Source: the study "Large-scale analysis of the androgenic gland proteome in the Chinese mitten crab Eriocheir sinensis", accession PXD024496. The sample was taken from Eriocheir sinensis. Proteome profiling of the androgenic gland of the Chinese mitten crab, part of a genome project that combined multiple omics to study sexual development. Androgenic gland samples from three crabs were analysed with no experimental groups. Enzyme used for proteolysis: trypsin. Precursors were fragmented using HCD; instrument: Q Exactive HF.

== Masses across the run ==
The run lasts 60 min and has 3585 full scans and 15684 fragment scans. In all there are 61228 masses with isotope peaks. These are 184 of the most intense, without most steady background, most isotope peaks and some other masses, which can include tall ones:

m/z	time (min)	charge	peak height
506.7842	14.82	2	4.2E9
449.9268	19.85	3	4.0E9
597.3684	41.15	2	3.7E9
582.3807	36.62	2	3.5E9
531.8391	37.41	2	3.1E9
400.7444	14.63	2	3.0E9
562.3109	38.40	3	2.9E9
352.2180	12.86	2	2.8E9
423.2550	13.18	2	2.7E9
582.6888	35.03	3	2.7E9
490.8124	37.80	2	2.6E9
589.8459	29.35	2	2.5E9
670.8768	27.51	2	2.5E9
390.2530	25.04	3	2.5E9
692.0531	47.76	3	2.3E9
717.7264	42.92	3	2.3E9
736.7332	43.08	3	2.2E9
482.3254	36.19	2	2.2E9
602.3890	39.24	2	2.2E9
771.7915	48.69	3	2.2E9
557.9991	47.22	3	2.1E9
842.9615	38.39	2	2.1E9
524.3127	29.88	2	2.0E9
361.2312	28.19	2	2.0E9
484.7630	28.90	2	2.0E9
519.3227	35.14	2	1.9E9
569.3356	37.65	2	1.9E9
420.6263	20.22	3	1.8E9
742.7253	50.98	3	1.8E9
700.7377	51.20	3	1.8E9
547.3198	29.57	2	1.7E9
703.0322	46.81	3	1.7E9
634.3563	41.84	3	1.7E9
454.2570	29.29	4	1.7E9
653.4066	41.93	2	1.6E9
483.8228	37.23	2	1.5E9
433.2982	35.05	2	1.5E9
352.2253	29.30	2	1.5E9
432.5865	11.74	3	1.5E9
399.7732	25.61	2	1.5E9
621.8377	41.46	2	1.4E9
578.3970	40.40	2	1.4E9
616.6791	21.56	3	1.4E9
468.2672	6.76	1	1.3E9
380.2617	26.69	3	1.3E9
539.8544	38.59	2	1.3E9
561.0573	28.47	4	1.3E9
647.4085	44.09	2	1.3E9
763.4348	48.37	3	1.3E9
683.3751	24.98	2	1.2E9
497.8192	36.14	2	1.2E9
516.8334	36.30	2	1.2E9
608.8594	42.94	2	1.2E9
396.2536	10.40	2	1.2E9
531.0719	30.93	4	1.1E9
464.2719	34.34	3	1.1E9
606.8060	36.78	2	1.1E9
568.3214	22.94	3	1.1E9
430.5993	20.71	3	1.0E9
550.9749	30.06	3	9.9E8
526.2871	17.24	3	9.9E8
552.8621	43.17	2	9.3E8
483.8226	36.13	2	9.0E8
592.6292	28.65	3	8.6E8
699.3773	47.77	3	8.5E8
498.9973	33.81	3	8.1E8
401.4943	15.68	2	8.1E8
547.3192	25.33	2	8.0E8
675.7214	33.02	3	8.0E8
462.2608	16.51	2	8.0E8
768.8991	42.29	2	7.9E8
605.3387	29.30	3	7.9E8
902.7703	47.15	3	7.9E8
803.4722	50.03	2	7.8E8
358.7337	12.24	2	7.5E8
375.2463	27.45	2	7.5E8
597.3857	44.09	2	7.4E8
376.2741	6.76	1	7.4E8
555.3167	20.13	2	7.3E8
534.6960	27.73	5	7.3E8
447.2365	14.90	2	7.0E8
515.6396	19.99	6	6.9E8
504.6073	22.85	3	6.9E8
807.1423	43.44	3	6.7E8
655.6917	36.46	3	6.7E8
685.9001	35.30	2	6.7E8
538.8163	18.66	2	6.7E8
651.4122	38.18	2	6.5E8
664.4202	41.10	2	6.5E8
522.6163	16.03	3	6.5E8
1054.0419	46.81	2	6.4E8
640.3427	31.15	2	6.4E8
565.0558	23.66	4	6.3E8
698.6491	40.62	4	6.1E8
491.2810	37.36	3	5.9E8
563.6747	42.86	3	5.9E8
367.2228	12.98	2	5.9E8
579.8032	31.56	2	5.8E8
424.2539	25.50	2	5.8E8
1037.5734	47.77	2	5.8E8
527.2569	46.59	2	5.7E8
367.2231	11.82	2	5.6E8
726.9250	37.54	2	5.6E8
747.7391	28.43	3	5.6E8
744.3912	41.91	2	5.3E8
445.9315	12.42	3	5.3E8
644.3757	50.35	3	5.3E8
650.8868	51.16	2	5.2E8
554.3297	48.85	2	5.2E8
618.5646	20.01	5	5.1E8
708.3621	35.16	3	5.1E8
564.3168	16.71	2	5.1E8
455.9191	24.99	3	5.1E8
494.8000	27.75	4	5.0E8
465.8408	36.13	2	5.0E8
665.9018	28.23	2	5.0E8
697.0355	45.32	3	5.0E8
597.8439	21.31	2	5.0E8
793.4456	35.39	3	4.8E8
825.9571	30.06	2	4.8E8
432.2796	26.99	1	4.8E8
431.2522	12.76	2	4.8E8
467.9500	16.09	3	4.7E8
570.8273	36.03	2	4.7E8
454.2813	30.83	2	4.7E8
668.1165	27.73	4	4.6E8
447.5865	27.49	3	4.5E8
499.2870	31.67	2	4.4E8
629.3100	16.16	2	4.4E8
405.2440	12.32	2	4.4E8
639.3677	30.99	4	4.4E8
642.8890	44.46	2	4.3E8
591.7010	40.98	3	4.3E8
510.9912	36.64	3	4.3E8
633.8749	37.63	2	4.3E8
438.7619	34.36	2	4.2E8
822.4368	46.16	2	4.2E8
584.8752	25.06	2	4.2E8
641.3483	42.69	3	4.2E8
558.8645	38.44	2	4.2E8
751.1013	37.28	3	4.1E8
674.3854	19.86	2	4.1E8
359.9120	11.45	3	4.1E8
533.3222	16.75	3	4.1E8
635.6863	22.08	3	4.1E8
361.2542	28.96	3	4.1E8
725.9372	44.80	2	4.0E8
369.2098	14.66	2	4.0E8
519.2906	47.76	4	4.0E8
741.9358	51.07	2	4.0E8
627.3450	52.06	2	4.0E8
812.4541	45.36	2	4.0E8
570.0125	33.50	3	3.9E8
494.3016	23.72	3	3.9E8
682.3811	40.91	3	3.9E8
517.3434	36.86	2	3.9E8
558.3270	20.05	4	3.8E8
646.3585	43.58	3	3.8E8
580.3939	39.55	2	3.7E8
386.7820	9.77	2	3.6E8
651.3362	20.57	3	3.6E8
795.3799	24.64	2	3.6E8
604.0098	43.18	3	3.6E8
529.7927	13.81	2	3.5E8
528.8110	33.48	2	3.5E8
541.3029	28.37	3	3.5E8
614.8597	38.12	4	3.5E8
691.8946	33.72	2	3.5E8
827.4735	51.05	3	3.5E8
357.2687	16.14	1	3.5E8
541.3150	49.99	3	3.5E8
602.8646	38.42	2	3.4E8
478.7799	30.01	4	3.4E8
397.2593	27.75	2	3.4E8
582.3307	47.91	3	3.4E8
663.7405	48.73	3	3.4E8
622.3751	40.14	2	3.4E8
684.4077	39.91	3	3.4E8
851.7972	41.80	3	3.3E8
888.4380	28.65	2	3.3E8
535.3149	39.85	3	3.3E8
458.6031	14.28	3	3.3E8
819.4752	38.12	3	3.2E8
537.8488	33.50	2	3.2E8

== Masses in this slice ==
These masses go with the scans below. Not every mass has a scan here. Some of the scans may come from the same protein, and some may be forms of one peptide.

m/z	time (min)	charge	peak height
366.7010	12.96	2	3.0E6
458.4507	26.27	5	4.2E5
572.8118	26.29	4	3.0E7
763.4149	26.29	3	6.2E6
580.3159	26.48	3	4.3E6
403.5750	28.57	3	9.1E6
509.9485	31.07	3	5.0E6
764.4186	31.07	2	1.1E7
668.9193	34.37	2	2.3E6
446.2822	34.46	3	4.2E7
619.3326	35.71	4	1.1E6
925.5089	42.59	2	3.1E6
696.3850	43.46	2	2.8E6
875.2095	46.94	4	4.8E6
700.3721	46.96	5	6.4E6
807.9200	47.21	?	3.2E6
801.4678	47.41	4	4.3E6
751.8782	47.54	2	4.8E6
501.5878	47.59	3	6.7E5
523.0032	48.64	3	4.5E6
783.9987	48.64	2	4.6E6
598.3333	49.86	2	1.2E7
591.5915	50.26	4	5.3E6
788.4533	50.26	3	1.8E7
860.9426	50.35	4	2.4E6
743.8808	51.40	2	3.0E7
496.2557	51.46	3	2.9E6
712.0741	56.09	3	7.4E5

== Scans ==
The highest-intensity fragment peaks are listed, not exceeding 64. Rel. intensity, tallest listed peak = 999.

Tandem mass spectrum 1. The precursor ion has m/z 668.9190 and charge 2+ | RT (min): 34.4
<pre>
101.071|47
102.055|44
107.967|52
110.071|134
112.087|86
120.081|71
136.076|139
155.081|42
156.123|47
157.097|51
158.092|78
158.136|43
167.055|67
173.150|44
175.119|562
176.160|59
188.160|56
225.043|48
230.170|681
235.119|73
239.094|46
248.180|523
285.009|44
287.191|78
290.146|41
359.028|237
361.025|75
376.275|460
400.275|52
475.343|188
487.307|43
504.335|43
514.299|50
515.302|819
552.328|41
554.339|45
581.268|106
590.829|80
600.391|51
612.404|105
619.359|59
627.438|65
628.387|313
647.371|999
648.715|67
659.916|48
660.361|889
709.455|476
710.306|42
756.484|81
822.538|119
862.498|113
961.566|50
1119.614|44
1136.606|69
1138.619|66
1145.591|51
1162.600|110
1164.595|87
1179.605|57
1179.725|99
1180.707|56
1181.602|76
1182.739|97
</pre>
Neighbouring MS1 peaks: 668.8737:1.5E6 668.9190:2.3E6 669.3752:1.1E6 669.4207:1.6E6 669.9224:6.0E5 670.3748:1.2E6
Ranking:
1. (tmt)-GLDIPHVK(tmt), 0.99
Explained peaks: 110.071 = Imm-H, 230.170 = cleaved tag, 287.191 = b1, 376.275 = y1, 400.275 = b2, 475.343 = y2, 487.307 = a3, 515.302 = b3, 600.391 = a4, 612.404 = y3, 628.387 = b4, 659.916 = prec-H2O 2+, 709.455 = y4, 822.538 = y5, 862.498 = b6, 961.566 = b7

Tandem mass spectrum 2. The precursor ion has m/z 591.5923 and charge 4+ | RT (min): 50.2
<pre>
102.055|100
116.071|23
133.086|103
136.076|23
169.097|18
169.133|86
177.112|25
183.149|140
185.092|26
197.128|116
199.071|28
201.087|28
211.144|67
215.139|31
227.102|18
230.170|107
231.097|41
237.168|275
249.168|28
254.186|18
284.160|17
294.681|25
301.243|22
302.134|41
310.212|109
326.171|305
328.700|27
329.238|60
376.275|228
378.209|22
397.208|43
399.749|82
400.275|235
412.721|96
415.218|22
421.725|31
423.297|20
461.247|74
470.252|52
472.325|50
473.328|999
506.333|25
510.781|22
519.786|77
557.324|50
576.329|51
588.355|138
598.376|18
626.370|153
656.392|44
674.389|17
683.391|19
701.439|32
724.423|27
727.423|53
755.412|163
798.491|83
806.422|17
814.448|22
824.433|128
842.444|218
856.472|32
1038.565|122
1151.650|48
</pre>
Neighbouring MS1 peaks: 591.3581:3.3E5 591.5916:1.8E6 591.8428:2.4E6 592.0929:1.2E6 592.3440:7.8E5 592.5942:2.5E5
Ranking:
1. (tmt)-VAPEESPVLLTEAPLN(deam)PK(tmt), 0.99
Explained peaks: 102.055 = Imm-E, 169.097 = internal AP, 169.133 = internal PV-CO, 183.149 = internal PL-CO, 185.092 = internal SP, 197.128 = internal PV, 201.087 = internal EA, 211.144 = internal PL, 215.139 = internal LT, 227.102 = internal PE, 230.170 = cleaved tag, 231.097 = internal TE, 237.168 = y2 2+, 284.160 = internal SPV, 294.681 = y3 2+, 301.243 = a1, 302.134 = internal TEA, 310.212 = internal PVL, 326.171 = internal PLN(deam), 329.238 = b1, 376.275 = y1, 397.208 = internal APLN(deam), 399.749 = y5 2+, 400.275 = b2, 415.218 = internal LTEA, 423.297 = internal PVLL, 473.328 = y2, 588.355 = y3, 598.376 = a4, 626.370 = b4, 701.439 = y4, 755.412 = b5, 798.491 = y5, 814.448 = a6, 824.433 = b6-H2O, 842.444 = b6, 1038.565 = b8, 1151.650 = b9

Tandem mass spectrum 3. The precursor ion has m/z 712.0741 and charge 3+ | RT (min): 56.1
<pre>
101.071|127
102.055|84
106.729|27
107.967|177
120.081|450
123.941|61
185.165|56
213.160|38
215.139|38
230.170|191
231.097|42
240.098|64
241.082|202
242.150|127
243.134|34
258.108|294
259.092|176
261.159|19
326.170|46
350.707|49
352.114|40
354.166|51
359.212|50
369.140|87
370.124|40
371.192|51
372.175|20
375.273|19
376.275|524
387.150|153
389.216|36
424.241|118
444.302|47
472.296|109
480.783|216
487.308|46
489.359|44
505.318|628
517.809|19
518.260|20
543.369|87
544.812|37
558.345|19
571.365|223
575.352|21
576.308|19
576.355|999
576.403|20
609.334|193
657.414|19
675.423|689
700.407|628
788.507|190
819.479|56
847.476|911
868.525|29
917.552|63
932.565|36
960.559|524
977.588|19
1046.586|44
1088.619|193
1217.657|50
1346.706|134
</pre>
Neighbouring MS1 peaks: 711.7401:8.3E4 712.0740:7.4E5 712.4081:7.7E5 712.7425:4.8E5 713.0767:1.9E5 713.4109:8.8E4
Ranking:
1. (tmt)-ELVEFLQEEIVAEK(tmt), 0.99
Explained peaks: 101.071 = Imm-Q, 102.055 = Imm-E, 120.081 = Imm-F, 185.165 = internal LV-CO, 213.160 = internal LV, 215.139 = internal EI-CO, 230.170 = cleaved tag, 231.097 = internal EE-CO, 240.098 = internal QE-H2O, 241.082 = internal EE-H2O, 242.150 = internal LQ, 243.134 = internal EI, 258.108 = internal QE, 259.092 = internal EE, 261.159 = internal FL, 354.166 = internal EEI-H2O, 359.212 = b1, 369.140 = internal QEE-H2O, 371.192 = internal LQE, 372.175 = internal EEI, 376.275 = y1, 387.150 = internal QEE, 389.216 = internal FLQ, 444.302 = a2, 472.296 = b2, 487.308 = y2-H2O, 505.318 = y2, 518.260 = internal EFLQ, 543.369 = a3, 558.345 = y3-H2O, 571.365 = b3, 576.355 = y3, 657.414 = y4-H2O, 675.423 = y4, 700.407 = b4, 788.507 = y5, 819.479 = a5, 847.476 = b5, 917.552 = y6, 932.565 = a6, 960.559 = b6, 1046.586 = y7, 1088.619 = b7, 1217.657 = b8, 1346.706 = b9

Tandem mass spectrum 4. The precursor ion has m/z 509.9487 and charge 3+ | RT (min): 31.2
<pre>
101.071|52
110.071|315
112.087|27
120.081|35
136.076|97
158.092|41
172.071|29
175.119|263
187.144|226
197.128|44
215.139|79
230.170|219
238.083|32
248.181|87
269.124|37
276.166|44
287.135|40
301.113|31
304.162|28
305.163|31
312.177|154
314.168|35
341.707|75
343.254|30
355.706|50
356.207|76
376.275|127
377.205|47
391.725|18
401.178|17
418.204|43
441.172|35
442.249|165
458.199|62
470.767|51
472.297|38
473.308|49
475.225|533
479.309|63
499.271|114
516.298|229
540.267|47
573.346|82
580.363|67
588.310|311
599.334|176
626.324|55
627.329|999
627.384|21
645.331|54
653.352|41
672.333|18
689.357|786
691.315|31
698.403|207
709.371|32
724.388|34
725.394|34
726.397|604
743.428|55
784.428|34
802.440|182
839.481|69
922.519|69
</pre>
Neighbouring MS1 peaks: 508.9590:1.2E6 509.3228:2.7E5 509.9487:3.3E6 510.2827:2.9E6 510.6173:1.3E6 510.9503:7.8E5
Ranking:
1. (tmt)-PDGQVITIGNER, 0.99
Explained peaks: 101.071 = Imm-Q, 112.087 = Imm-R-NH3, 158.092 = y1-NH3, 172.071 = internal GN, 175.119 = y1, 187.144 = internal IT-CO, 197.128 = internal IT-H2O, 215.139 = internal IT, 230.170 = cleaved tag, 287.135 = y2-NH3, 301.113 = internal DGQ, 304.162 = y2, 401.178 = y3-NH3, 418.204 = y3, 442.249 = b2, 458.199 = y4-NH3, 475.225 = y4, 499.271 = b3, 588.310 = y5, 599.334 = a4, 627.329 = b4, 672.333 = y6-NH3, 689.357 = y6, 698.403 = a5, 709.371 = b5-NH3, 726.397 = b5, 784.428 = y7-H2O, 802.440 = y7, 839.481 = b6, 922.519 = b7-H2O

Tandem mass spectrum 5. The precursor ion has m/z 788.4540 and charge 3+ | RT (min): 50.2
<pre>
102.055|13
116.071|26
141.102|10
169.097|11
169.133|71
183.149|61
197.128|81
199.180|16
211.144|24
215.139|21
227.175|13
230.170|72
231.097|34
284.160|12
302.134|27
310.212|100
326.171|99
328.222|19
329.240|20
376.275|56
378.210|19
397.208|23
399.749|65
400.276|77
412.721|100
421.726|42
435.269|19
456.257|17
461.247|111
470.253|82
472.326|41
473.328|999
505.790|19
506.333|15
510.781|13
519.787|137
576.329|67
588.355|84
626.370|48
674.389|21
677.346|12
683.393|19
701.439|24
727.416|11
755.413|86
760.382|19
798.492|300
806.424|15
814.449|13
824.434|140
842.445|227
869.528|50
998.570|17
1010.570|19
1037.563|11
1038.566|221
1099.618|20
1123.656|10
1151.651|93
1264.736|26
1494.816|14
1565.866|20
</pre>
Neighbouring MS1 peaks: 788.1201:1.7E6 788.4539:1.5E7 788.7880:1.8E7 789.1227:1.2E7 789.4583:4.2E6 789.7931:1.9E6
The same neutral mass as scan 2, in a different charge state and at about the same time. Shared peaks include that scan's b8, b9, y1, y2, y3, y4, y5 and y5 2+.
Ranking:
1. (tmt)-VAPEESPVLLTEAPLN(deam)PK(tmt), 0.99
Explained peaks: 102.055 = Imm-E, 141.102 = internal AP-CO, 169.097 = internal AP, 169.133 = internal PV-CO, 183.149 = internal PL-CO, 197.128 = internal PV, 199.180 = internal LL-CO, 211.144 = internal PL, 215.139 = internal LT, 227.175 = internal LL, 230.170 = cleaved tag, 231.097 = internal TE, 284.160 = internal SPV, 302.134 = internal TEA, 310.212 = internal PVL, 326.171 = internal PLN(deam), 328.222 = internal LLT, 329.240 = b1, 376.275 = y1, 397.208 = internal APLN(deam), 399.749 = y5 2+, 400.276 = b2, 435.269 = y6 2+, 473.328 = y2, 588.355 = y3, 626.370 = b4, 701.439 = y4, 727.416 = a5, 755.413 = b5, 798.492 = y5, 814.449 = a6, 824.434 = b6-H2O, 842.445 = b6, 869.528 = y6, 998.570 = y7, 1010.570 = a8, 1038.566 = b8, 1099.618 = y8, 1123.656 = a9, 1151.651 = b9, 1264.736 = b10, 1494.816 = b12, 1565.866 = b13

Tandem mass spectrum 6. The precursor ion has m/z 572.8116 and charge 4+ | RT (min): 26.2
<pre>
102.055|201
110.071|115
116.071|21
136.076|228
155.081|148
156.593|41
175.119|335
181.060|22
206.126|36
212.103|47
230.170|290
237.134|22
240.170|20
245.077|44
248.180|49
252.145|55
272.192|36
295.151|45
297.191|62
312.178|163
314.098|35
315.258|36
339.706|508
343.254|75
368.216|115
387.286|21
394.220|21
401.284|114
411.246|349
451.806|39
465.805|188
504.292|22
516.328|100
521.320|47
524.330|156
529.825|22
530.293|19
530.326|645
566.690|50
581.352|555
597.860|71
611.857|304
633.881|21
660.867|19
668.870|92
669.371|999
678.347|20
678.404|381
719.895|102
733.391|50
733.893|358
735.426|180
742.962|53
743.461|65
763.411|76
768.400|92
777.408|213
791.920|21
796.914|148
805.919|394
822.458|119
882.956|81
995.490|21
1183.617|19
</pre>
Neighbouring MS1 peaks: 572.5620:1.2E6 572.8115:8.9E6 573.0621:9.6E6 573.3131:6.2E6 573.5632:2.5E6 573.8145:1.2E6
Ranking:
1. (tmt)-ITK(tmt)EEYDESGPGIVHR, 0.99
Explained peaks: 102.055 = Imm-E, 110.071 = Imm-H, 136.076 = Imm-Y, 155.081 = internal GP, 156.593 = y2 2+, 175.119 = y1, 206.126 = y3 2+, 212.103 = internal GPG, 230.170 = cleaved tag, 237.134 = internal VH, 245.077 = internal DE, 295.151 = y2-NH3, 312.178 = y2, 315.258 = a1, 339.706 = y6 2+, 343.254 = b1, 368.216 = y7 2+, 394.220 = y3-NH3, 401.284 = b3 2+, 411.246 = y3, 465.805 = b4 2+, 504.292 = internal PGIVH, 521.320 = b5-H2O 2+, 524.330 = y4, 530.326 = b5 2+, 581.352 = y5, 611.857 = b6 2+, 669.371 = b7 2+, 678.404 = y6, 733.893 = b8 2+, 735.426 = y7, 763.411 = prec 3+, 768.400 = b9-H2O 2+, 777.408 = b9 2+, 796.914 = b10-H2O 2+, 805.919 = b10 2+, 822.458 = y8, 882.956 = b12 2+

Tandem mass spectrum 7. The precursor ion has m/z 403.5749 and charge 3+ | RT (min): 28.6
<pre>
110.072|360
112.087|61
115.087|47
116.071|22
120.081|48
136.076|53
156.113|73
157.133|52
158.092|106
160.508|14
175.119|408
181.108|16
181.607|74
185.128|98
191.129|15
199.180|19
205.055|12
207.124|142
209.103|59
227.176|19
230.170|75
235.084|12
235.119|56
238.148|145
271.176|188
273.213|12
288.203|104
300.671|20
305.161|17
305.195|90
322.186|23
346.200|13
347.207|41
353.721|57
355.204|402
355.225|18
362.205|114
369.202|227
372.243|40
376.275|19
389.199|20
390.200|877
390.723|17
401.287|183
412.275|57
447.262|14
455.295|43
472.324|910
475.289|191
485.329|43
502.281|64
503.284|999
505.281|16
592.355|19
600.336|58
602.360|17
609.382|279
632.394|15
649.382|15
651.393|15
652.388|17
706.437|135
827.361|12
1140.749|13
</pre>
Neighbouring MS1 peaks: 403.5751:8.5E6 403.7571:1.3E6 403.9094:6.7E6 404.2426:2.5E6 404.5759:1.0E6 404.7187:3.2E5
Ranking:
1. (tmt)-C(cam)LPHAILR, 0.99
Explained peaks: 110.072 = Imm-H, 112.087 = Imm-R-NH3, 157.133 = internal AI-CO, 158.092 = y1-NH3, 175.119 = y1, 181.108 = internal HA-CO, 185.128 = internal AI, 199.180 = internal IL-CO, 207.124 = internal PH-CO, 209.103 = internal HA, 227.176 = internal IL, 230.170 = cleaved tag, 235.119 = internal PH, 271.176 = y2-NH3, 288.203 = y2, 305.195 = y5 2+, 322.186 = internal HAI, 353.721 = y6 2+, 362.205 = a1, 369.202 = b4 2+, 390.200 = b1, 401.287 = y3, 455.295 = y4-NH3, 472.324 = y4, 475.289 = a2, 503.284 = b2, 592.355 = y5-NH3, 600.336 = b3, 609.382 = y5, 706.437 = y6

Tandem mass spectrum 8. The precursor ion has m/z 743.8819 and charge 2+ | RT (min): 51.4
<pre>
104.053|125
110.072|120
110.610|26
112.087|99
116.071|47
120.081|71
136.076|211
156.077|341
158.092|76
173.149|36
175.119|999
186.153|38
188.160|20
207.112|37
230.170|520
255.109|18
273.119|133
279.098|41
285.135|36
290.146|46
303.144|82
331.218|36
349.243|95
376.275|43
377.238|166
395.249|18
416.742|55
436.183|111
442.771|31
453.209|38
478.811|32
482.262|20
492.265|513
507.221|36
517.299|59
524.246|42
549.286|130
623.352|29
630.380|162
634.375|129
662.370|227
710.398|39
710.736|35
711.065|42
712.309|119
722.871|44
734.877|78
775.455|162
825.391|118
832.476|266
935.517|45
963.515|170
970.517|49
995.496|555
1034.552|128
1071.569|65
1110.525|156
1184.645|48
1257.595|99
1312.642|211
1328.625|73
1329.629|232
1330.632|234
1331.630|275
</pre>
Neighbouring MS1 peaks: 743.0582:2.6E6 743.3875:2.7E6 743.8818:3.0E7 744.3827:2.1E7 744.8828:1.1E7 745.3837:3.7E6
Ranking:
1. (tmt)-FDGILGMAYDR, 0.99
Explained peaks: 104.053 = Imm-M, 112.087 = Imm-R-NH3, 120.081 = Imm-F, 136.076 = Imm-Y, 158.092 = y1-NH3, 175.119 = y1, 230.170 = cleaved tag, 273.119 = y2-NH3, 279.098 = internal YD, 290.146 = y2, 349.243 = a1, 377.238 = b1, 436.183 = y3-NH3, 453.209 = y3, 492.265 = b2, 507.221 = y4-NH3, 524.246 = y4, 549.286 = b3, 634.375 = a4, 662.370 = b4, 712.309 = y6, 734.877 = prec-H2O 2+, 775.455 = b5, 825.391 = y7, 832.476 = b6, 935.517 = a7, 963.515 = b7, 995.496 = y9, 1034.552 = b8, 1110.525 = y10, 1312.642 = b10

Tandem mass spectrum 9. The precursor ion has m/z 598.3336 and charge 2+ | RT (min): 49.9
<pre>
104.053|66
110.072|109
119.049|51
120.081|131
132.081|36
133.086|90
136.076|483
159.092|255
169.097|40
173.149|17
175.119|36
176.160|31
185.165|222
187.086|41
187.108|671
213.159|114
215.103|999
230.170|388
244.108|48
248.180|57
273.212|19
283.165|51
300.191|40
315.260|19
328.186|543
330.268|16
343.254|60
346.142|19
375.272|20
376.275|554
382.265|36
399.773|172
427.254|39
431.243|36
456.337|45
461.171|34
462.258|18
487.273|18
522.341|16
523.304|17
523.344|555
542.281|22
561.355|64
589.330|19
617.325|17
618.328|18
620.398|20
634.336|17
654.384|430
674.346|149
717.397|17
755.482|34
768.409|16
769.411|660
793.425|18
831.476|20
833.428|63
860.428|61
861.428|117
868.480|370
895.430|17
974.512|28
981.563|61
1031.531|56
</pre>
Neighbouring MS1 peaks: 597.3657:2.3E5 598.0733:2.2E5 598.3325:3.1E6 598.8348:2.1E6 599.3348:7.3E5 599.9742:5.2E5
Ranking:
1. DVIVDMFK(tmt), 0.99
Explained peaks: 104.053 = Imm-M, 120.081 = Imm-F, 185.165 = internal VI-CO, 187.108 = a2, 213.159 = internal VI, 215.103 = b2, 230.170 = cleaved tag, 300.191 = a3, 328.186 = b3, 346.142 = internal VDM, 376.275 = y1, 427.254 = b4, 523.344 = y2, 542.281 = b5, 589.330 = prec-H2O 2+, 654.384 = y3, 769.411 = y4, 868.480 = y5, 981.563 = y6

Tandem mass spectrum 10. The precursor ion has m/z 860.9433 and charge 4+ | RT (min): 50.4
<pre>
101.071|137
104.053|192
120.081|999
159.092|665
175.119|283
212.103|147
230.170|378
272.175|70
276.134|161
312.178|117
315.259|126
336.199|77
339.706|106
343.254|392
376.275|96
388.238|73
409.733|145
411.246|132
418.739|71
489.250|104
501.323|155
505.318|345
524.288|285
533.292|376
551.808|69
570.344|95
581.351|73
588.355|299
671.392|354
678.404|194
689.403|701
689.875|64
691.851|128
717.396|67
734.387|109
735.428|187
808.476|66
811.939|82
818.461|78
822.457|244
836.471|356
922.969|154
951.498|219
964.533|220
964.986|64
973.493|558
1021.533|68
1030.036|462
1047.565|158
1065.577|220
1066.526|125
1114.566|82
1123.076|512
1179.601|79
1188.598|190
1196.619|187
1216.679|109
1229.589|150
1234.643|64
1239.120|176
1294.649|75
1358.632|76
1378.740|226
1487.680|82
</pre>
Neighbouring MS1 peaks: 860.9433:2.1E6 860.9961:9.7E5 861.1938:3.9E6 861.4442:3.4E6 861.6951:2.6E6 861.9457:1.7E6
Compared with scan 6, the neutral mass is about 1152.53 Da heavier. The peaks in common include that scan's y1, y2, y3, y5, y6, y6 2+, y7 and y8.
Ranking:
1. (tmt)-ASLSTFQTMWITK(tmt)EEYDESGPGIVHR, 0.99
Explained peaks: 101.071 = Imm-Q, 104.053 = Imm-M, 120.081 = Imm-F, 159.092 = Imm-W, 175.119 = y1, 212.103 = internal GPG, 230.170 = cleaved tag, 276.134 = internal FQ, 312.178 = y2, 339.706 = y6 2+, 388.238 = b2, 411.246 = y3, 501.323 = b3, 570.344 = b4-H2O, 581.351 = y5, 588.355 = b4, 671.392 = b5-H2O, 678.404 = y6, 689.403 = b5, 717.396 = internal TK(tmt)EE, 735.428 = y7, 808.476 = a6, 818.461 = b6-H2O, 822.457 = y8, 836.471 = b6, 922.969 = y14 2+, 951.498 = y9, 964.533 = b7, 964.986 = y15-NH3 2+, 973.493 = y15 2+, 1030.036 = y16 2+, 1047.565 = b8-H2O, 1065.577 = b8, 1066.526 = y10, 1114.566 = y17-NH3 2+, 1123.076 = y17 2+, 1179.601 = b9-NH3, 1188.598 = y18 2+, 1196.619 = b9, 1229.589 = y11, 1239.120 = y19 2+, 1358.632 = y12, 1487.680 = y13

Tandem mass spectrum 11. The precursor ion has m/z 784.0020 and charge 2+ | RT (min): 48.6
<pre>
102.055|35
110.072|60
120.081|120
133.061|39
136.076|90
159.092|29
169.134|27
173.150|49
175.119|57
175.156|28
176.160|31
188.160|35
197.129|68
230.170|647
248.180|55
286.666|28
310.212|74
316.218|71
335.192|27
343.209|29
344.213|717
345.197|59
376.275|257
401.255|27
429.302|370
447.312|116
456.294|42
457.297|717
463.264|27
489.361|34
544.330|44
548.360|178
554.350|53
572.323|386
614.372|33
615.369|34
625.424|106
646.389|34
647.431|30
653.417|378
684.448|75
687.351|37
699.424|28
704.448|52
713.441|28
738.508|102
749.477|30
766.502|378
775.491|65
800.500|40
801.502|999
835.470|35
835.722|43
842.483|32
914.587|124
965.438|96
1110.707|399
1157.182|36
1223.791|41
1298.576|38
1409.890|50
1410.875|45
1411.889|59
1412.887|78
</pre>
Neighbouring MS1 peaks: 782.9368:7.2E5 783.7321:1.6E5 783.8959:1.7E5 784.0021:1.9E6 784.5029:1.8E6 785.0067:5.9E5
Ranking:
1. (tmt)-NLPVIPGVTAK(tmt), 0.99
Explained peaks: 169.134 = internal PV-CO, 197.129 = internal PV, 230.170 = cleaved tag, 310.212 = internal LPV, 316.218 = a1, 344.213 = b1, 376.275 = y1, 401.255 = y6 2+, 429.302 = a2, 447.312 = y2, 457.297 = b2, 548.360 = y3, 554.350 = b3, 625.424 = a4, 647.431 = y4, 653.417 = b4, 704.448 = y5, 738.508 = a5, 749.477 = b5-NH3, 766.502 = b5, 775.491 = prec-NH3 2+, 801.502 = y6, 914.587 = y7, 1110.707 = y9, 1223.791 = y10

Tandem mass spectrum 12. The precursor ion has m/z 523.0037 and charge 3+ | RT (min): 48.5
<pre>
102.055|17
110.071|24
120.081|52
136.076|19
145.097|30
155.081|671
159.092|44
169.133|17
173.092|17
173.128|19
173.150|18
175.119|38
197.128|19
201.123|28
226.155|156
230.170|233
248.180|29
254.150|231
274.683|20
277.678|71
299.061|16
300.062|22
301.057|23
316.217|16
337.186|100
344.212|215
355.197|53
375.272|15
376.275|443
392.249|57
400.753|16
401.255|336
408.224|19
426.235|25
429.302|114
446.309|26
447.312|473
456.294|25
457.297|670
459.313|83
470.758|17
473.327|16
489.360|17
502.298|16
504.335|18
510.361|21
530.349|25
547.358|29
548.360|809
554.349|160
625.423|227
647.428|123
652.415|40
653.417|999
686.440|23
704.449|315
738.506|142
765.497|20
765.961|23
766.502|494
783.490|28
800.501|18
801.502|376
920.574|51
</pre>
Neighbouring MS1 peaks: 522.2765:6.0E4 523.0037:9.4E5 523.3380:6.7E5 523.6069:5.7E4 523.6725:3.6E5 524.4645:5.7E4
Same neutral mass as scan 11, in a different charge state and at about the same time. Recurring here: that scan's b5, y1, y2, y3, y4, y5, y6 and y6 2+.
Ranking:
1. (tmt)-NLPVIPGVTAK(tmt), 0.99
Explained peaks: 145.097 = internal TA-CO, 155.081 = internal PG, 169.133 = internal PV-CO, 173.092 = internal TA, 173.128 = internal VT-CO, 197.128 = internal PV, 201.123 = internal VT, 230.170 = cleaved tag, 254.150 = internal PGV, 274.683 = y3 2+, 316.217 = a1, 344.212 = b1, 355.197 = internal PGVT, 376.275 = y1, 392.249 = y6-H2O 2+, 401.255 = y6 2+, 426.235 = internal PGVTA, 429.302 = a2, 447.312 = y2, 457.297 = b2, 530.349 = y3-H2O, 548.360 = y3, 554.349 = b3, 625.423 = a4, 647.428 = y4, 653.417 = b4, 686.440 = y5-H2O, 704.449 = y5, 738.506 = a5, 766.502 = b5, 783.490 = y6-H2O, 801.502 = y6, 920.574 = b7

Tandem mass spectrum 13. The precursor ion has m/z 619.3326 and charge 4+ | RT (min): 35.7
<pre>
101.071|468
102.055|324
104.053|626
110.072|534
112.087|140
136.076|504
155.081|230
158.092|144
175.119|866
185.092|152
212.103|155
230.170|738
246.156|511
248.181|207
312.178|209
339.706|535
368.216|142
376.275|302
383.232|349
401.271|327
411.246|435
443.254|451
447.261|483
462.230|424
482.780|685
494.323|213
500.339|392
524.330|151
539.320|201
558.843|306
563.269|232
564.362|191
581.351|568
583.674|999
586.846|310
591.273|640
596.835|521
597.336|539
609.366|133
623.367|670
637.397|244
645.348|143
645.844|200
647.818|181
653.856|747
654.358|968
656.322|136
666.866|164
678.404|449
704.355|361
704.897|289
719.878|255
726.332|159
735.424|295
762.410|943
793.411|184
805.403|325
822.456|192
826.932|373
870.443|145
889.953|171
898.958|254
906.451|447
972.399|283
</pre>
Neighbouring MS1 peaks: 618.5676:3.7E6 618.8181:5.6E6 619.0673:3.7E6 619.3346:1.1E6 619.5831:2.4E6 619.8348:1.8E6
Relative to scan 6, the neutral mass is about 186.08 Da heavier. Recurring here: scan 6's y3, y4, y5, y6, y6 2+, y7, y7 2+ and y8. Moved by the same mass, divided by the ion's charge: scan 6's b3 2+ to 494.323 (b4 2+ here), b4 2+ to 558.843 (b5 2+ here), b5 2+ to 623.367 (b6 2+ here), b6 2+ to 704.897 (b7 2+ here), b7 2+ to 762.410 (b8 2+ here).
Ranking:
1. (tmt)-WITK(tmt)EEYDESGPGIVHR, 0.99
Explained peaks: 102.055 = Imm-E, 110.072 = Imm-H, 112.087 = Imm-R-NH3, 136.076 = Imm-Y, 158.092 = y1-NH3, 175.119 = y1, 212.103 = internal GPG, 230.170 = cleaved tag, 312.178 = y2, 339.706 = y6 2+, 368.216 = y7 2+, 411.246 = y3, 494.323 = b4 2+, 524.330 = y4, 558.843 = b5 2+, 581.351 = y5, 623.367 = b6 2+, 678.404 = y6, 704.897 = b7 2+, 735.424 = y7, 762.410 = b8 2+, 822.456 = y8, 826.932 = b9 2+, 870.443 = b10 2+, 889.953 = b11-H2O 2+, 898.958 = b11 2+

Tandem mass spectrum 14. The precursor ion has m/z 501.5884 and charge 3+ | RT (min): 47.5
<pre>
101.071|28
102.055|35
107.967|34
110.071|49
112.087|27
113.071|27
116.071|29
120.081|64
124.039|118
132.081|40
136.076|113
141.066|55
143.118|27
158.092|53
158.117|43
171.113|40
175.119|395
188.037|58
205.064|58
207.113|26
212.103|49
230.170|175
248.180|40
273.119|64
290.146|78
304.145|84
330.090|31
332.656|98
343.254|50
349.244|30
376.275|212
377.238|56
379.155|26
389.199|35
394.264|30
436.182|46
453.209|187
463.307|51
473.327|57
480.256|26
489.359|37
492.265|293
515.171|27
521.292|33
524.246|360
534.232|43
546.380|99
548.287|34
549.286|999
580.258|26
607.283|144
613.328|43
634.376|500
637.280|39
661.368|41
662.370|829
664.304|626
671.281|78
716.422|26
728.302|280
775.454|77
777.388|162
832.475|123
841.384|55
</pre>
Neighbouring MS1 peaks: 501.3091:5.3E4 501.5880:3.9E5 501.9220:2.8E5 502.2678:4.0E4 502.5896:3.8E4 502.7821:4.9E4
Compared with scan 8, the neutral mass is about 15.99 Da heavier. Recurring here: scan 8's b3, b4, b5, b6, y1, y2, y3 and y4. Moved by the same mass: scan 8's y6 to 728.302, y7 to 841.384.
Ranking:
1. (tmt)-FDGILGM(ox)AYDR, 0.99
Explained peaks: 112.087 = Imm-R-NH3, 120.081 = Imm-F, 136.076 = Imm-Y, 143.118 = internal GI-CO, 158.092 = y1-NH3, 171.113 = internal GI, 175.119 = y1, 205.064 = internal GM(ox), 230.170 = cleaved tag, 273.119 = y2-NH3, 290.146 = y2, 349.244 = a1, 377.238 = b1, 436.182 = y3-NH3, 453.209 = y3, 480.256 = prec-CH4SO 3+, 492.265 = b2, 521.292 = a3, 524.246 = y4, 549.286 = b3, 607.283 = y5-CH4SO, 634.376 = a4, 662.370 = b4, 664.304 = y6-CH4SO, 671.281 = y5, 728.302 = y6, 775.454 = b5, 777.388 = y7-CH4SO, 832.475 = b6, 841.384 = y7

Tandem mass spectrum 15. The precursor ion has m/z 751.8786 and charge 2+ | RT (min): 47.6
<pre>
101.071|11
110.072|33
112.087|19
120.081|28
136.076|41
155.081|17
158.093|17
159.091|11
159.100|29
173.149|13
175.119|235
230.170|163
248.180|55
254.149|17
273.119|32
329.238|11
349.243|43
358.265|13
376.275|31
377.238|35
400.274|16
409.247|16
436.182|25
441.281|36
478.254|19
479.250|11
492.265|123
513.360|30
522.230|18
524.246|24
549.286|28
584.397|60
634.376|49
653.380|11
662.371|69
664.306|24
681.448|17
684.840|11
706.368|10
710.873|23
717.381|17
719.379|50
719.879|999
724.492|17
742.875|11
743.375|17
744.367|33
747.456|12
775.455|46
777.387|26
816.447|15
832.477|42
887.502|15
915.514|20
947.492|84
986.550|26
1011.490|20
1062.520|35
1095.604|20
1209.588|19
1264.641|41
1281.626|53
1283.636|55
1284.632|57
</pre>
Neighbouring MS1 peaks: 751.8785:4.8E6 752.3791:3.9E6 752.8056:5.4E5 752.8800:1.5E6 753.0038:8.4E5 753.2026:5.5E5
The same neutral mass as scan 14, at another charge and at about the same time. Recurring here: that scan's b1, b2, b3, b4, b5, b6, y1 and y4.
Ranking:
1. (tmt)-FDGILGM(ox)AYDR, 0.99
Explained peaks: 112.087 = Imm-R-NH3, 120.081 = Imm-F, 136.076 = Imm-Y, 158.093 = y1-NH3, 175.119 = y1, 230.170 = cleaved tag, 273.119 = y2-NH3, 349.243 = a1, 377.238 = b1, 436.182 = y3-NH3, 492.265 = b2, 524.246 = y4, 549.286 = b3, 634.376 = a4, 662.371 = b4, 664.306 = y6-CH4SO, 719.879 = prec-CH4SO 2+, 742.875 = prec-H2O 2+, 743.375 = prec-H2O 2+ isotope, 747.456 = a5, 775.455 = b5, 777.387 = y7-CH4SO, 832.477 = b6, 915.514 = b7-CH4SO, 947.492 = y9-CH4SO, 986.550 = b8-CH4SO, 1011.490 = y9, 1062.520 = y10-CH4SO, 1264.641 = b10-CH4SO

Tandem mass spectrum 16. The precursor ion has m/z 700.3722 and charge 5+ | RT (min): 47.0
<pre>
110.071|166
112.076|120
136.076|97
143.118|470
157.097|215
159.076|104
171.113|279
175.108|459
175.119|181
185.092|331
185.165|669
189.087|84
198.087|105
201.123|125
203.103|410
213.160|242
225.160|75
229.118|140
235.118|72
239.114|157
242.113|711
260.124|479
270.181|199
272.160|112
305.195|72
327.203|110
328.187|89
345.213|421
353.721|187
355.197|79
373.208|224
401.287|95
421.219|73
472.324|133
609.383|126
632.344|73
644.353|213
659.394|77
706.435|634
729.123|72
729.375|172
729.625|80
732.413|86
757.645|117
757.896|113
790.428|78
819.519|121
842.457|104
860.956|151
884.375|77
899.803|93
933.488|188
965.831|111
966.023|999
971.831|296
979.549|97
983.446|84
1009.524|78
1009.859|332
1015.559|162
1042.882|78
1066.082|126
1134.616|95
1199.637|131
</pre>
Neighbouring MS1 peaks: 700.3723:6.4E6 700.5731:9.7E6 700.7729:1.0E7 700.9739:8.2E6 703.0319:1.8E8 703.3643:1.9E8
Compared with scan 7, this peptide measures about 2289.12 Da heavier. Shared peaks include that scan's y1, y3, y4, y5, y5 2+, y6 and y6 2+.
Ranking:
1. (tmt)-TTGIVLDTGDGVTHTVPIYEGYC(cam)LPHAILR, 0.90
Explained peaks: 110.071 = Imm-H, 136.076 = Imm-Y, 175.119 = y1, 270.181 = internal GIV, 272.160 = internal TGI, 305.195 = y5 2+, 328.187 = internal VLD, 353.721 = y6 2+, 401.287 = y3, 472.324 = y4, 609.383 = y5, 706.435 = y6, 819.519 = y7, 979.549 = y8, 1199.637 = y10

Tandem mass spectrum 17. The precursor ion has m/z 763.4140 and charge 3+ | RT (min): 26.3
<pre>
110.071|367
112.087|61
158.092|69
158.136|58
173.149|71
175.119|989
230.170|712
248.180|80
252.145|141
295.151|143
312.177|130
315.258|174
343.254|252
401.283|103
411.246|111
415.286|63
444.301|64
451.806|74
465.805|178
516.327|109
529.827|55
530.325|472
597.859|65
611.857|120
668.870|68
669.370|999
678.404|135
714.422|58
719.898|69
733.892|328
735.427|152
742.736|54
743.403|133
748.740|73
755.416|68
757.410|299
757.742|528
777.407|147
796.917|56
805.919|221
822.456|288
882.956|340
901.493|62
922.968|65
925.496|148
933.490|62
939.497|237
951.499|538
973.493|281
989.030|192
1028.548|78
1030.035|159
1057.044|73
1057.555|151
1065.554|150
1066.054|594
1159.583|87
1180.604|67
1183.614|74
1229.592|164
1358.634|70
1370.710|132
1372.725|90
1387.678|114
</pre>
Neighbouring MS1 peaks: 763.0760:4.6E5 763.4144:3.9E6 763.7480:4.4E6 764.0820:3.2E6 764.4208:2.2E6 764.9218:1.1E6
The same neutral mass as scan 6, at another charge and at about the same time. Recurring here: scan 6's b10 2+, b12 2+, y1, y2, y3, y6, y7 and y8.
Ranking:
1. (tmt)-ITK(tmt)EEYDESGPGIVHR, 0.99
Explained peaks: 110.071 = Imm-H, 112.087 = Imm-R-NH3, 158.092 = y1-NH3, 175.119 = y1, 230.170 = cleaved tag, 295.151 = y2-NH3, 312.177 = y2, 315.258 = a1, 343.254 = b1, 401.283 = b3 2+, 411.246 = y3, 444.301 = b2, 465.805 = b4 2+, 530.325 = b5 2+, 611.857 = b6 2+, 669.370 = b7 2+, 678.404 = y6, 733.892 = b8 2+, 735.427 = y7, 757.410 = prec-H2O 3+, 757.742 = prec-NH3 3+, 777.407 = b9 2+, 796.917 = b10-H2O 2+, 805.919 = b10 2+, 822.456 = y8, 882.956 = b12 2+, 922.968 = y14 2+, 933.490 = y9-H2O, 939.497 = b13 2+, 951.499 = y9, 973.493 = y15 2+, 989.030 = b14 2+, 1057.555 = b15 2+, 1229.592 = y11, 1358.634 = y12

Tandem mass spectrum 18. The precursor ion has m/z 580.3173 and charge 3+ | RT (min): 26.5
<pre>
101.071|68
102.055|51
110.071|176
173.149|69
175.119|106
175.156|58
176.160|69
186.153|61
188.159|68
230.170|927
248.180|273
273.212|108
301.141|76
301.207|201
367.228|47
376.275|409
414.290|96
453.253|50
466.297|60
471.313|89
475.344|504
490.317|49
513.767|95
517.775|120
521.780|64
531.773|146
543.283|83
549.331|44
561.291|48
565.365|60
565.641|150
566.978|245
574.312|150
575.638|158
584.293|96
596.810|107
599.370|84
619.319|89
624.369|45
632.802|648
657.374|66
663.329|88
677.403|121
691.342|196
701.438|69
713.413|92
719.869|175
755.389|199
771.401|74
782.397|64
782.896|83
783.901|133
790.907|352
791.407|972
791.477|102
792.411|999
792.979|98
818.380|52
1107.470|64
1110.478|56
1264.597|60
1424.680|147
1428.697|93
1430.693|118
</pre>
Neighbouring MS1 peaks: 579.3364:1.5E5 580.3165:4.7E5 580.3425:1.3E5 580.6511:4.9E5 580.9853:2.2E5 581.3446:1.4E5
Ranking:
1. (tmt)-ALGQNPTESDVK(tmt) with a sodium ion in place of a proton (+21.982 Da); the site is not settled, 0.90
Explained peaks: 101.071 = Imm-Q, 230.170 = cleaved tag, 273.212 = a1, 301.207 = b1, 376.275 = y1, 414.290 = b2, 471.313 = b3, 475.344 = y2, 513.767 = y7 2+, 574.312 = prec-H2O 3+, 599.370 = b4, 663.329 = y10 2+, 677.403 = y4, 713.413 = b5, 719.869 = y11 2+, 1264.597 = b10

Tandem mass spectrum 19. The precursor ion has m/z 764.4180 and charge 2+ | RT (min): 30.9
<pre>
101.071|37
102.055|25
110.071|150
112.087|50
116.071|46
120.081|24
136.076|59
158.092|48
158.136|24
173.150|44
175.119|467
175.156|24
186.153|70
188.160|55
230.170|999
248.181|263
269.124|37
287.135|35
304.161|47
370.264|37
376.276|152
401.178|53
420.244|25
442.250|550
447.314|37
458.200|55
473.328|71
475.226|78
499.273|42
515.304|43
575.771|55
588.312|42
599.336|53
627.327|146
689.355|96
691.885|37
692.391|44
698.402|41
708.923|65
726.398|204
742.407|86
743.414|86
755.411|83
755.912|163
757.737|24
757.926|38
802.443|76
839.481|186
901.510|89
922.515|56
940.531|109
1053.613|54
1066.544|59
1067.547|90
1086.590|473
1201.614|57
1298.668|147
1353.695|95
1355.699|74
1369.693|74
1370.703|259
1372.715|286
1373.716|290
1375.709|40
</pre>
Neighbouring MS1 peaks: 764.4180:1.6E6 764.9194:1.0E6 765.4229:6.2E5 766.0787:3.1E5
Same neutral mass as scan 4, at another charge and at about the same time. Recurring here: scan 4's b5, b6, y1, y2, y4, y5, y6 and y7.
Ranking:
1. (tmt)-PDGQVITIGNER, 0.99
Explained peaks: 101.071 = Imm-Q, 102.055 = Imm-E, 112.087 = Imm-R-NH3, 158.092 = y1-NH3, 175.119 = y1, 230.170 = cleaved tag, 287.135 = y2-NH3, 304.161 = y2, 401.178 = y3-NH3, 442.250 = b2, 458.200 = y4-NH3, 475.226 = y4, 499.273 = b3, 588.312 = y5, 599.336 = a4, 627.327 = b4, 689.355 = y6, 698.402 = a5, 726.398 = b5, 755.411 = prec-H2O 2+, 755.912 = prec-NH3 2+, 802.443 = y7, 839.481 = b6, 901.510 = y8, 922.515 = b7-H2O, 940.531 = b7, 1053.613 = b8, 1086.590 = y10, 1201.614 = y11

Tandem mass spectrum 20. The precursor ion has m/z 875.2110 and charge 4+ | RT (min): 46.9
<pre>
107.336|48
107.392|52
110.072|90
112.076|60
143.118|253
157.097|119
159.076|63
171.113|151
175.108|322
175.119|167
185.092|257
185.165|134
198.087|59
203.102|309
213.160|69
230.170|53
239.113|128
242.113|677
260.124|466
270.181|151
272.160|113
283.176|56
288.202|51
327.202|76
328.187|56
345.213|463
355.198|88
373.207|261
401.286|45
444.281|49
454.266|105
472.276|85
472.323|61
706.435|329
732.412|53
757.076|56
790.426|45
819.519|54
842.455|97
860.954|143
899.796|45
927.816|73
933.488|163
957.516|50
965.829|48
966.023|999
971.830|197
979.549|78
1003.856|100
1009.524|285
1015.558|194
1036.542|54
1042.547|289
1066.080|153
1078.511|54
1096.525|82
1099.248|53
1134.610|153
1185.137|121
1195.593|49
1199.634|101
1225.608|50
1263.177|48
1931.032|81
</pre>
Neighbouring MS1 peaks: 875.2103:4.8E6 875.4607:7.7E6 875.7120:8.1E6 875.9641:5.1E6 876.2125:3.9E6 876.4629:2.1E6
Same neutral mass as scan 16, at another charge and at about the same time. Shared peaks include that scan's y1, y3, y4, y6, y7, y8 and y10.
Ranking:
1. (tmt)-TTGIVLDTGDGVTHTVPIYEGYC(cam)LPHAILR, 0.90
Explained peaks: 110.072 = Imm-H, 175.119 = y1, 230.170 = cleaved tag, 288.202 = y2, 401.286 = y3, 472.323 = y4, 706.435 = y6, 819.519 = y7, 979.549 = y8, 1003.856 = y27 3+, 1199.634 = y10, 1225.608 = y22-H2O 2+

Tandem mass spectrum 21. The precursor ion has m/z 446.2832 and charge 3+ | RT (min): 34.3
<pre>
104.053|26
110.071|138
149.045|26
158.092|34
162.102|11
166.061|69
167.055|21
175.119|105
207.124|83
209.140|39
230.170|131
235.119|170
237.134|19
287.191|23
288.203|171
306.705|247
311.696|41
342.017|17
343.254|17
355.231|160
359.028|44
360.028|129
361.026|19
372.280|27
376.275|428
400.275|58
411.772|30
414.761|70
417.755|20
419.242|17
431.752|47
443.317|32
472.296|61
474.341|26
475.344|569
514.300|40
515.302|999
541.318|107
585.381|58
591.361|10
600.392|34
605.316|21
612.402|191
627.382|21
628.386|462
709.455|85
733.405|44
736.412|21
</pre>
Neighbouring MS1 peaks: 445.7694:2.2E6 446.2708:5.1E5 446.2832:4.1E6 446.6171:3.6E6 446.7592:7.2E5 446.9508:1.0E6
Same neutral mass as scan 1, in a different charge state and at about the same time. The peaks in common include scan 1's b1, b2, b3, b4, y1, y2, y3 and y4.
Ranking:
1. (tmt)-GLDIPHVK(tmt), 0.99
Explained peaks: 110.071 = Imm-H, 207.124 = internal PH-CO, 209.140 = internal HV-CO, 230.170 = cleaved tag, 235.119 = internal PH, 237.134 = internal HV, 287.191 = b1, 306.705 = y3 2+, 355.231 = y4 2+, 372.280 = a2, 376.275 = y1, 400.275 = b2, 411.772 = y5 2+, 431.752 = b6 2+, 475.344 = y2, 515.302 = b3, 600.392 = a4, 612.402 = y3, 628.386 = b4, 709.455 = y4

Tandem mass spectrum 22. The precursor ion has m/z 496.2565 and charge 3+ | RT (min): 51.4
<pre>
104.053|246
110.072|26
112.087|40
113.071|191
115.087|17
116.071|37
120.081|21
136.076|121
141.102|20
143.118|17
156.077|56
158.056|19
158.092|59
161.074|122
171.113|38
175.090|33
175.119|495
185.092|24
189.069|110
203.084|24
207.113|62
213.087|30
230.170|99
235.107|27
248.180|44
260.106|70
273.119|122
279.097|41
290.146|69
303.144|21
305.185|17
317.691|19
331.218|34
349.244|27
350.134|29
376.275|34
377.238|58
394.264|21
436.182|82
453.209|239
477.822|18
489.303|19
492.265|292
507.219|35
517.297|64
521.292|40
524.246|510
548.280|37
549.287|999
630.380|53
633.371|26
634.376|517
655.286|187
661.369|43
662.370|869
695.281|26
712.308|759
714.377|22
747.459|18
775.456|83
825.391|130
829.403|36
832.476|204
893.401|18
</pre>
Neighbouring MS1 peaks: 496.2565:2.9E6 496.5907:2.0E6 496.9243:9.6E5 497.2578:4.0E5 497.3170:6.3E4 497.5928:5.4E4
The same neutral mass as scan 8, at another charge and at about the same time. Recurring here: scan 8's b5, b6, y1, y2, y3, y4, y6 and y7.
Ranking:
1. (tmt)-FDGILGMAYDR, 0.99
Explained peaks: 104.053 = Imm-M, 112.087 = Imm-R-NH3, 120.081 = Imm-F, 136.076 = Imm-Y, 143.118 = internal GI-CO, 158.092 = y1-NH3, 161.074 = internal GM-CO, 171.113 = internal GI, 175.090 = internal MA-CO, 175.119 = y1, 189.069 = internal GM, 203.084 = internal MA, 207.113 = internal AY-CO, 230.170 = cleaved tag, 235.107 = internal AY, 260.106 = internal GMA, 273.119 = y2-NH3, 279.097 = internal YD, 290.146 = y2, 349.244 = a1, 350.134 = internal AYD, 377.238 = b1, 436.182 = y3-NH3, 453.209 = y3, 492.265 = b2, 507.219 = y4-NH3, 521.292 = a3, 524.246 = y4, 549.287 = b3, 634.376 = a4, 655.286 = y5, 662.370 = b4, 695.281 = y6-NH3, 712.308 = y6, 747.459 = a5, 775.456 = b5, 825.391 = y7, 832.476 = b6

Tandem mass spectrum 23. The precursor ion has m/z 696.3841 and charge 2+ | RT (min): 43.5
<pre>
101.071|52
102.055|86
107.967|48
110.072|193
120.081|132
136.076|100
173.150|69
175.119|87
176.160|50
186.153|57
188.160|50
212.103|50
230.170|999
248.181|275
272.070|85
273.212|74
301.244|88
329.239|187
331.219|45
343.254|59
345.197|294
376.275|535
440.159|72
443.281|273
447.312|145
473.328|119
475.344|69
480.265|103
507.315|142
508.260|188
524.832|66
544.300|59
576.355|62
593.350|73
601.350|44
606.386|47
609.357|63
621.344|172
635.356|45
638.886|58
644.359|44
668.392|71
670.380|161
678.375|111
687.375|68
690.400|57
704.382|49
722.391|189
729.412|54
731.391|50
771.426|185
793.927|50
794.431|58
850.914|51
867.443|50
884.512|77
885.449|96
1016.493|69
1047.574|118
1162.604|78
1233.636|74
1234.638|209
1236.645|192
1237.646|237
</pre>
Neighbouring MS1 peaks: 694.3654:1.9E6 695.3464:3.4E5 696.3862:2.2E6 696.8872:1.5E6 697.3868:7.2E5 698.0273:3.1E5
Ranking:
1. (tmt)-DYLTYMK(tmt), 0.99
Explained peaks: 136.076 = Imm-Y, 230.170 = cleaved tag, 345.197 = b1, 376.275 = y1, 480.265 = a2, 507.315 = y2, 508.260 = b2, 593.350 = a3, 621.344 = b3, 670.380 = y3, 687.375 = prec-H2O 2+, 704.382 = b4-H2O, 722.391 = b4, 771.426 = y4, 867.443 = b5-H2O, 884.512 = y5, 885.449 = b5, 1016.493 = b6, 1047.574 = y6

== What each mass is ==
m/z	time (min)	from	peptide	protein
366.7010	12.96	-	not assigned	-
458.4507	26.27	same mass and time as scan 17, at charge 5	(tmt)-ITK(tmt)EEYDESGPGIVHR	ActSK1
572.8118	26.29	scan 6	(tmt)-ITK(tmt)EEYDESGPGIVHR	ActSK1
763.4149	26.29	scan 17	(tmt)-ITK(tmt)EEYDESGPGIVHR	ActSK1
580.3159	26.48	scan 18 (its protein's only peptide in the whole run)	(tmt)-ALGQNPTESDVK(tmt) + a sodium ion in place of a proton (+21.982 Da) (site open)	Myosin essential light chain (I6LKT3) (rests on one peptide)
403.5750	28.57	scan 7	(tmt)-C(cam)LPHAILR	ActSK1
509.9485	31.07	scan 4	(tmt)-PDGQVITIGNER	ActSK1
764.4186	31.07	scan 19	(tmt)-PDGQVITIGNER	ActSK1
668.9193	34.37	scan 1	(tmt)-GLDIPHVK(tmt)	RNA helicase (A0A2H4DJZ2)
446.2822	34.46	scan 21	(tmt)-GLDIPHVK(tmt)	RNA helicase (A0A2H4DJZ2)
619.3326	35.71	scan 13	(tmt)-WITK(tmt)EEYDESGPGIVHR	ActSK1
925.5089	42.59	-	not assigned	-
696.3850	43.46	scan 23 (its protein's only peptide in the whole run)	(tmt)-DYLTYMK(tmt)	TCTP (rests on one peptide)
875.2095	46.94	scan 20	(tmt)-TTGIVLDTGDGVTHTVPIYEGYC(cam)LPHAILR	ActSK1
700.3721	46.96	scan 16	(tmt)-TTGIVLDTGDGVTHTVPIYEGYC(cam)LPHAILR	ActSK1
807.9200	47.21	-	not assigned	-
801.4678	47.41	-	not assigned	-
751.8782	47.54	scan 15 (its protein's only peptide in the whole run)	(tmt)-FDGILGM(ox)AYDR	catD (rests on one peptide)
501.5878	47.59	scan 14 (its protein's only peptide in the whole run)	(tmt)-FDGILGM(ox)AYDR	catD (rests on one peptide)
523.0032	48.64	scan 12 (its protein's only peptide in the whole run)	(tmt)-NLPVIPGVTAK(tmt)	Eukaryotic initiation factor 4E binding protein 1 (A0AAU7P1H6) (rests on one peptide)
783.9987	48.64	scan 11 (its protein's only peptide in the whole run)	(tmt)-NLPVIPGVTAK(tmt)	Eukaryotic initiation factor 4E binding protein 1 (A0AAU7P1H6) (rests on one peptide)
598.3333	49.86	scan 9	DVIVDMFK(tmt)	PGDS
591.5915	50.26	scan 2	(tmt)-VAPEESPVLLTEAPLN(deam)PK(tmt)	ActSK1
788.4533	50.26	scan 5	(tmt)-VAPEESPVLLTEAPLN(deam)PK(tmt)	ActSK1
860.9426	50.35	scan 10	(tmt)-ASLSTFQTMWITK(tmt)EEYDESGPGIVHR	ActSK1
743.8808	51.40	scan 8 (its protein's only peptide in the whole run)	(tmt)-FDGILGMAYDR	catD (rests on one peptide)
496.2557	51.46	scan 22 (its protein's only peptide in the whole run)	(tmt)-FDGILGMAYDR	catD (rests on one peptide)
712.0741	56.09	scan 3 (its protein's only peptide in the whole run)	(tmt)-ELVEFLQEEIVAEK(tmt)	GC1qR (A0A193DUV2) (rests on one peptide)

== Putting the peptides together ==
- Scans 2, 4, 5, 6, 7, 10, 13, 16, 17, 19 and 20: 7 peptides of Skeletal muscle actin 1 (ActSK1, A0A0B5J9E4, Eriocheir sinensis). These scans cover residues 97-114, 149-178, 244-255 and 348-373 of its 376 residues.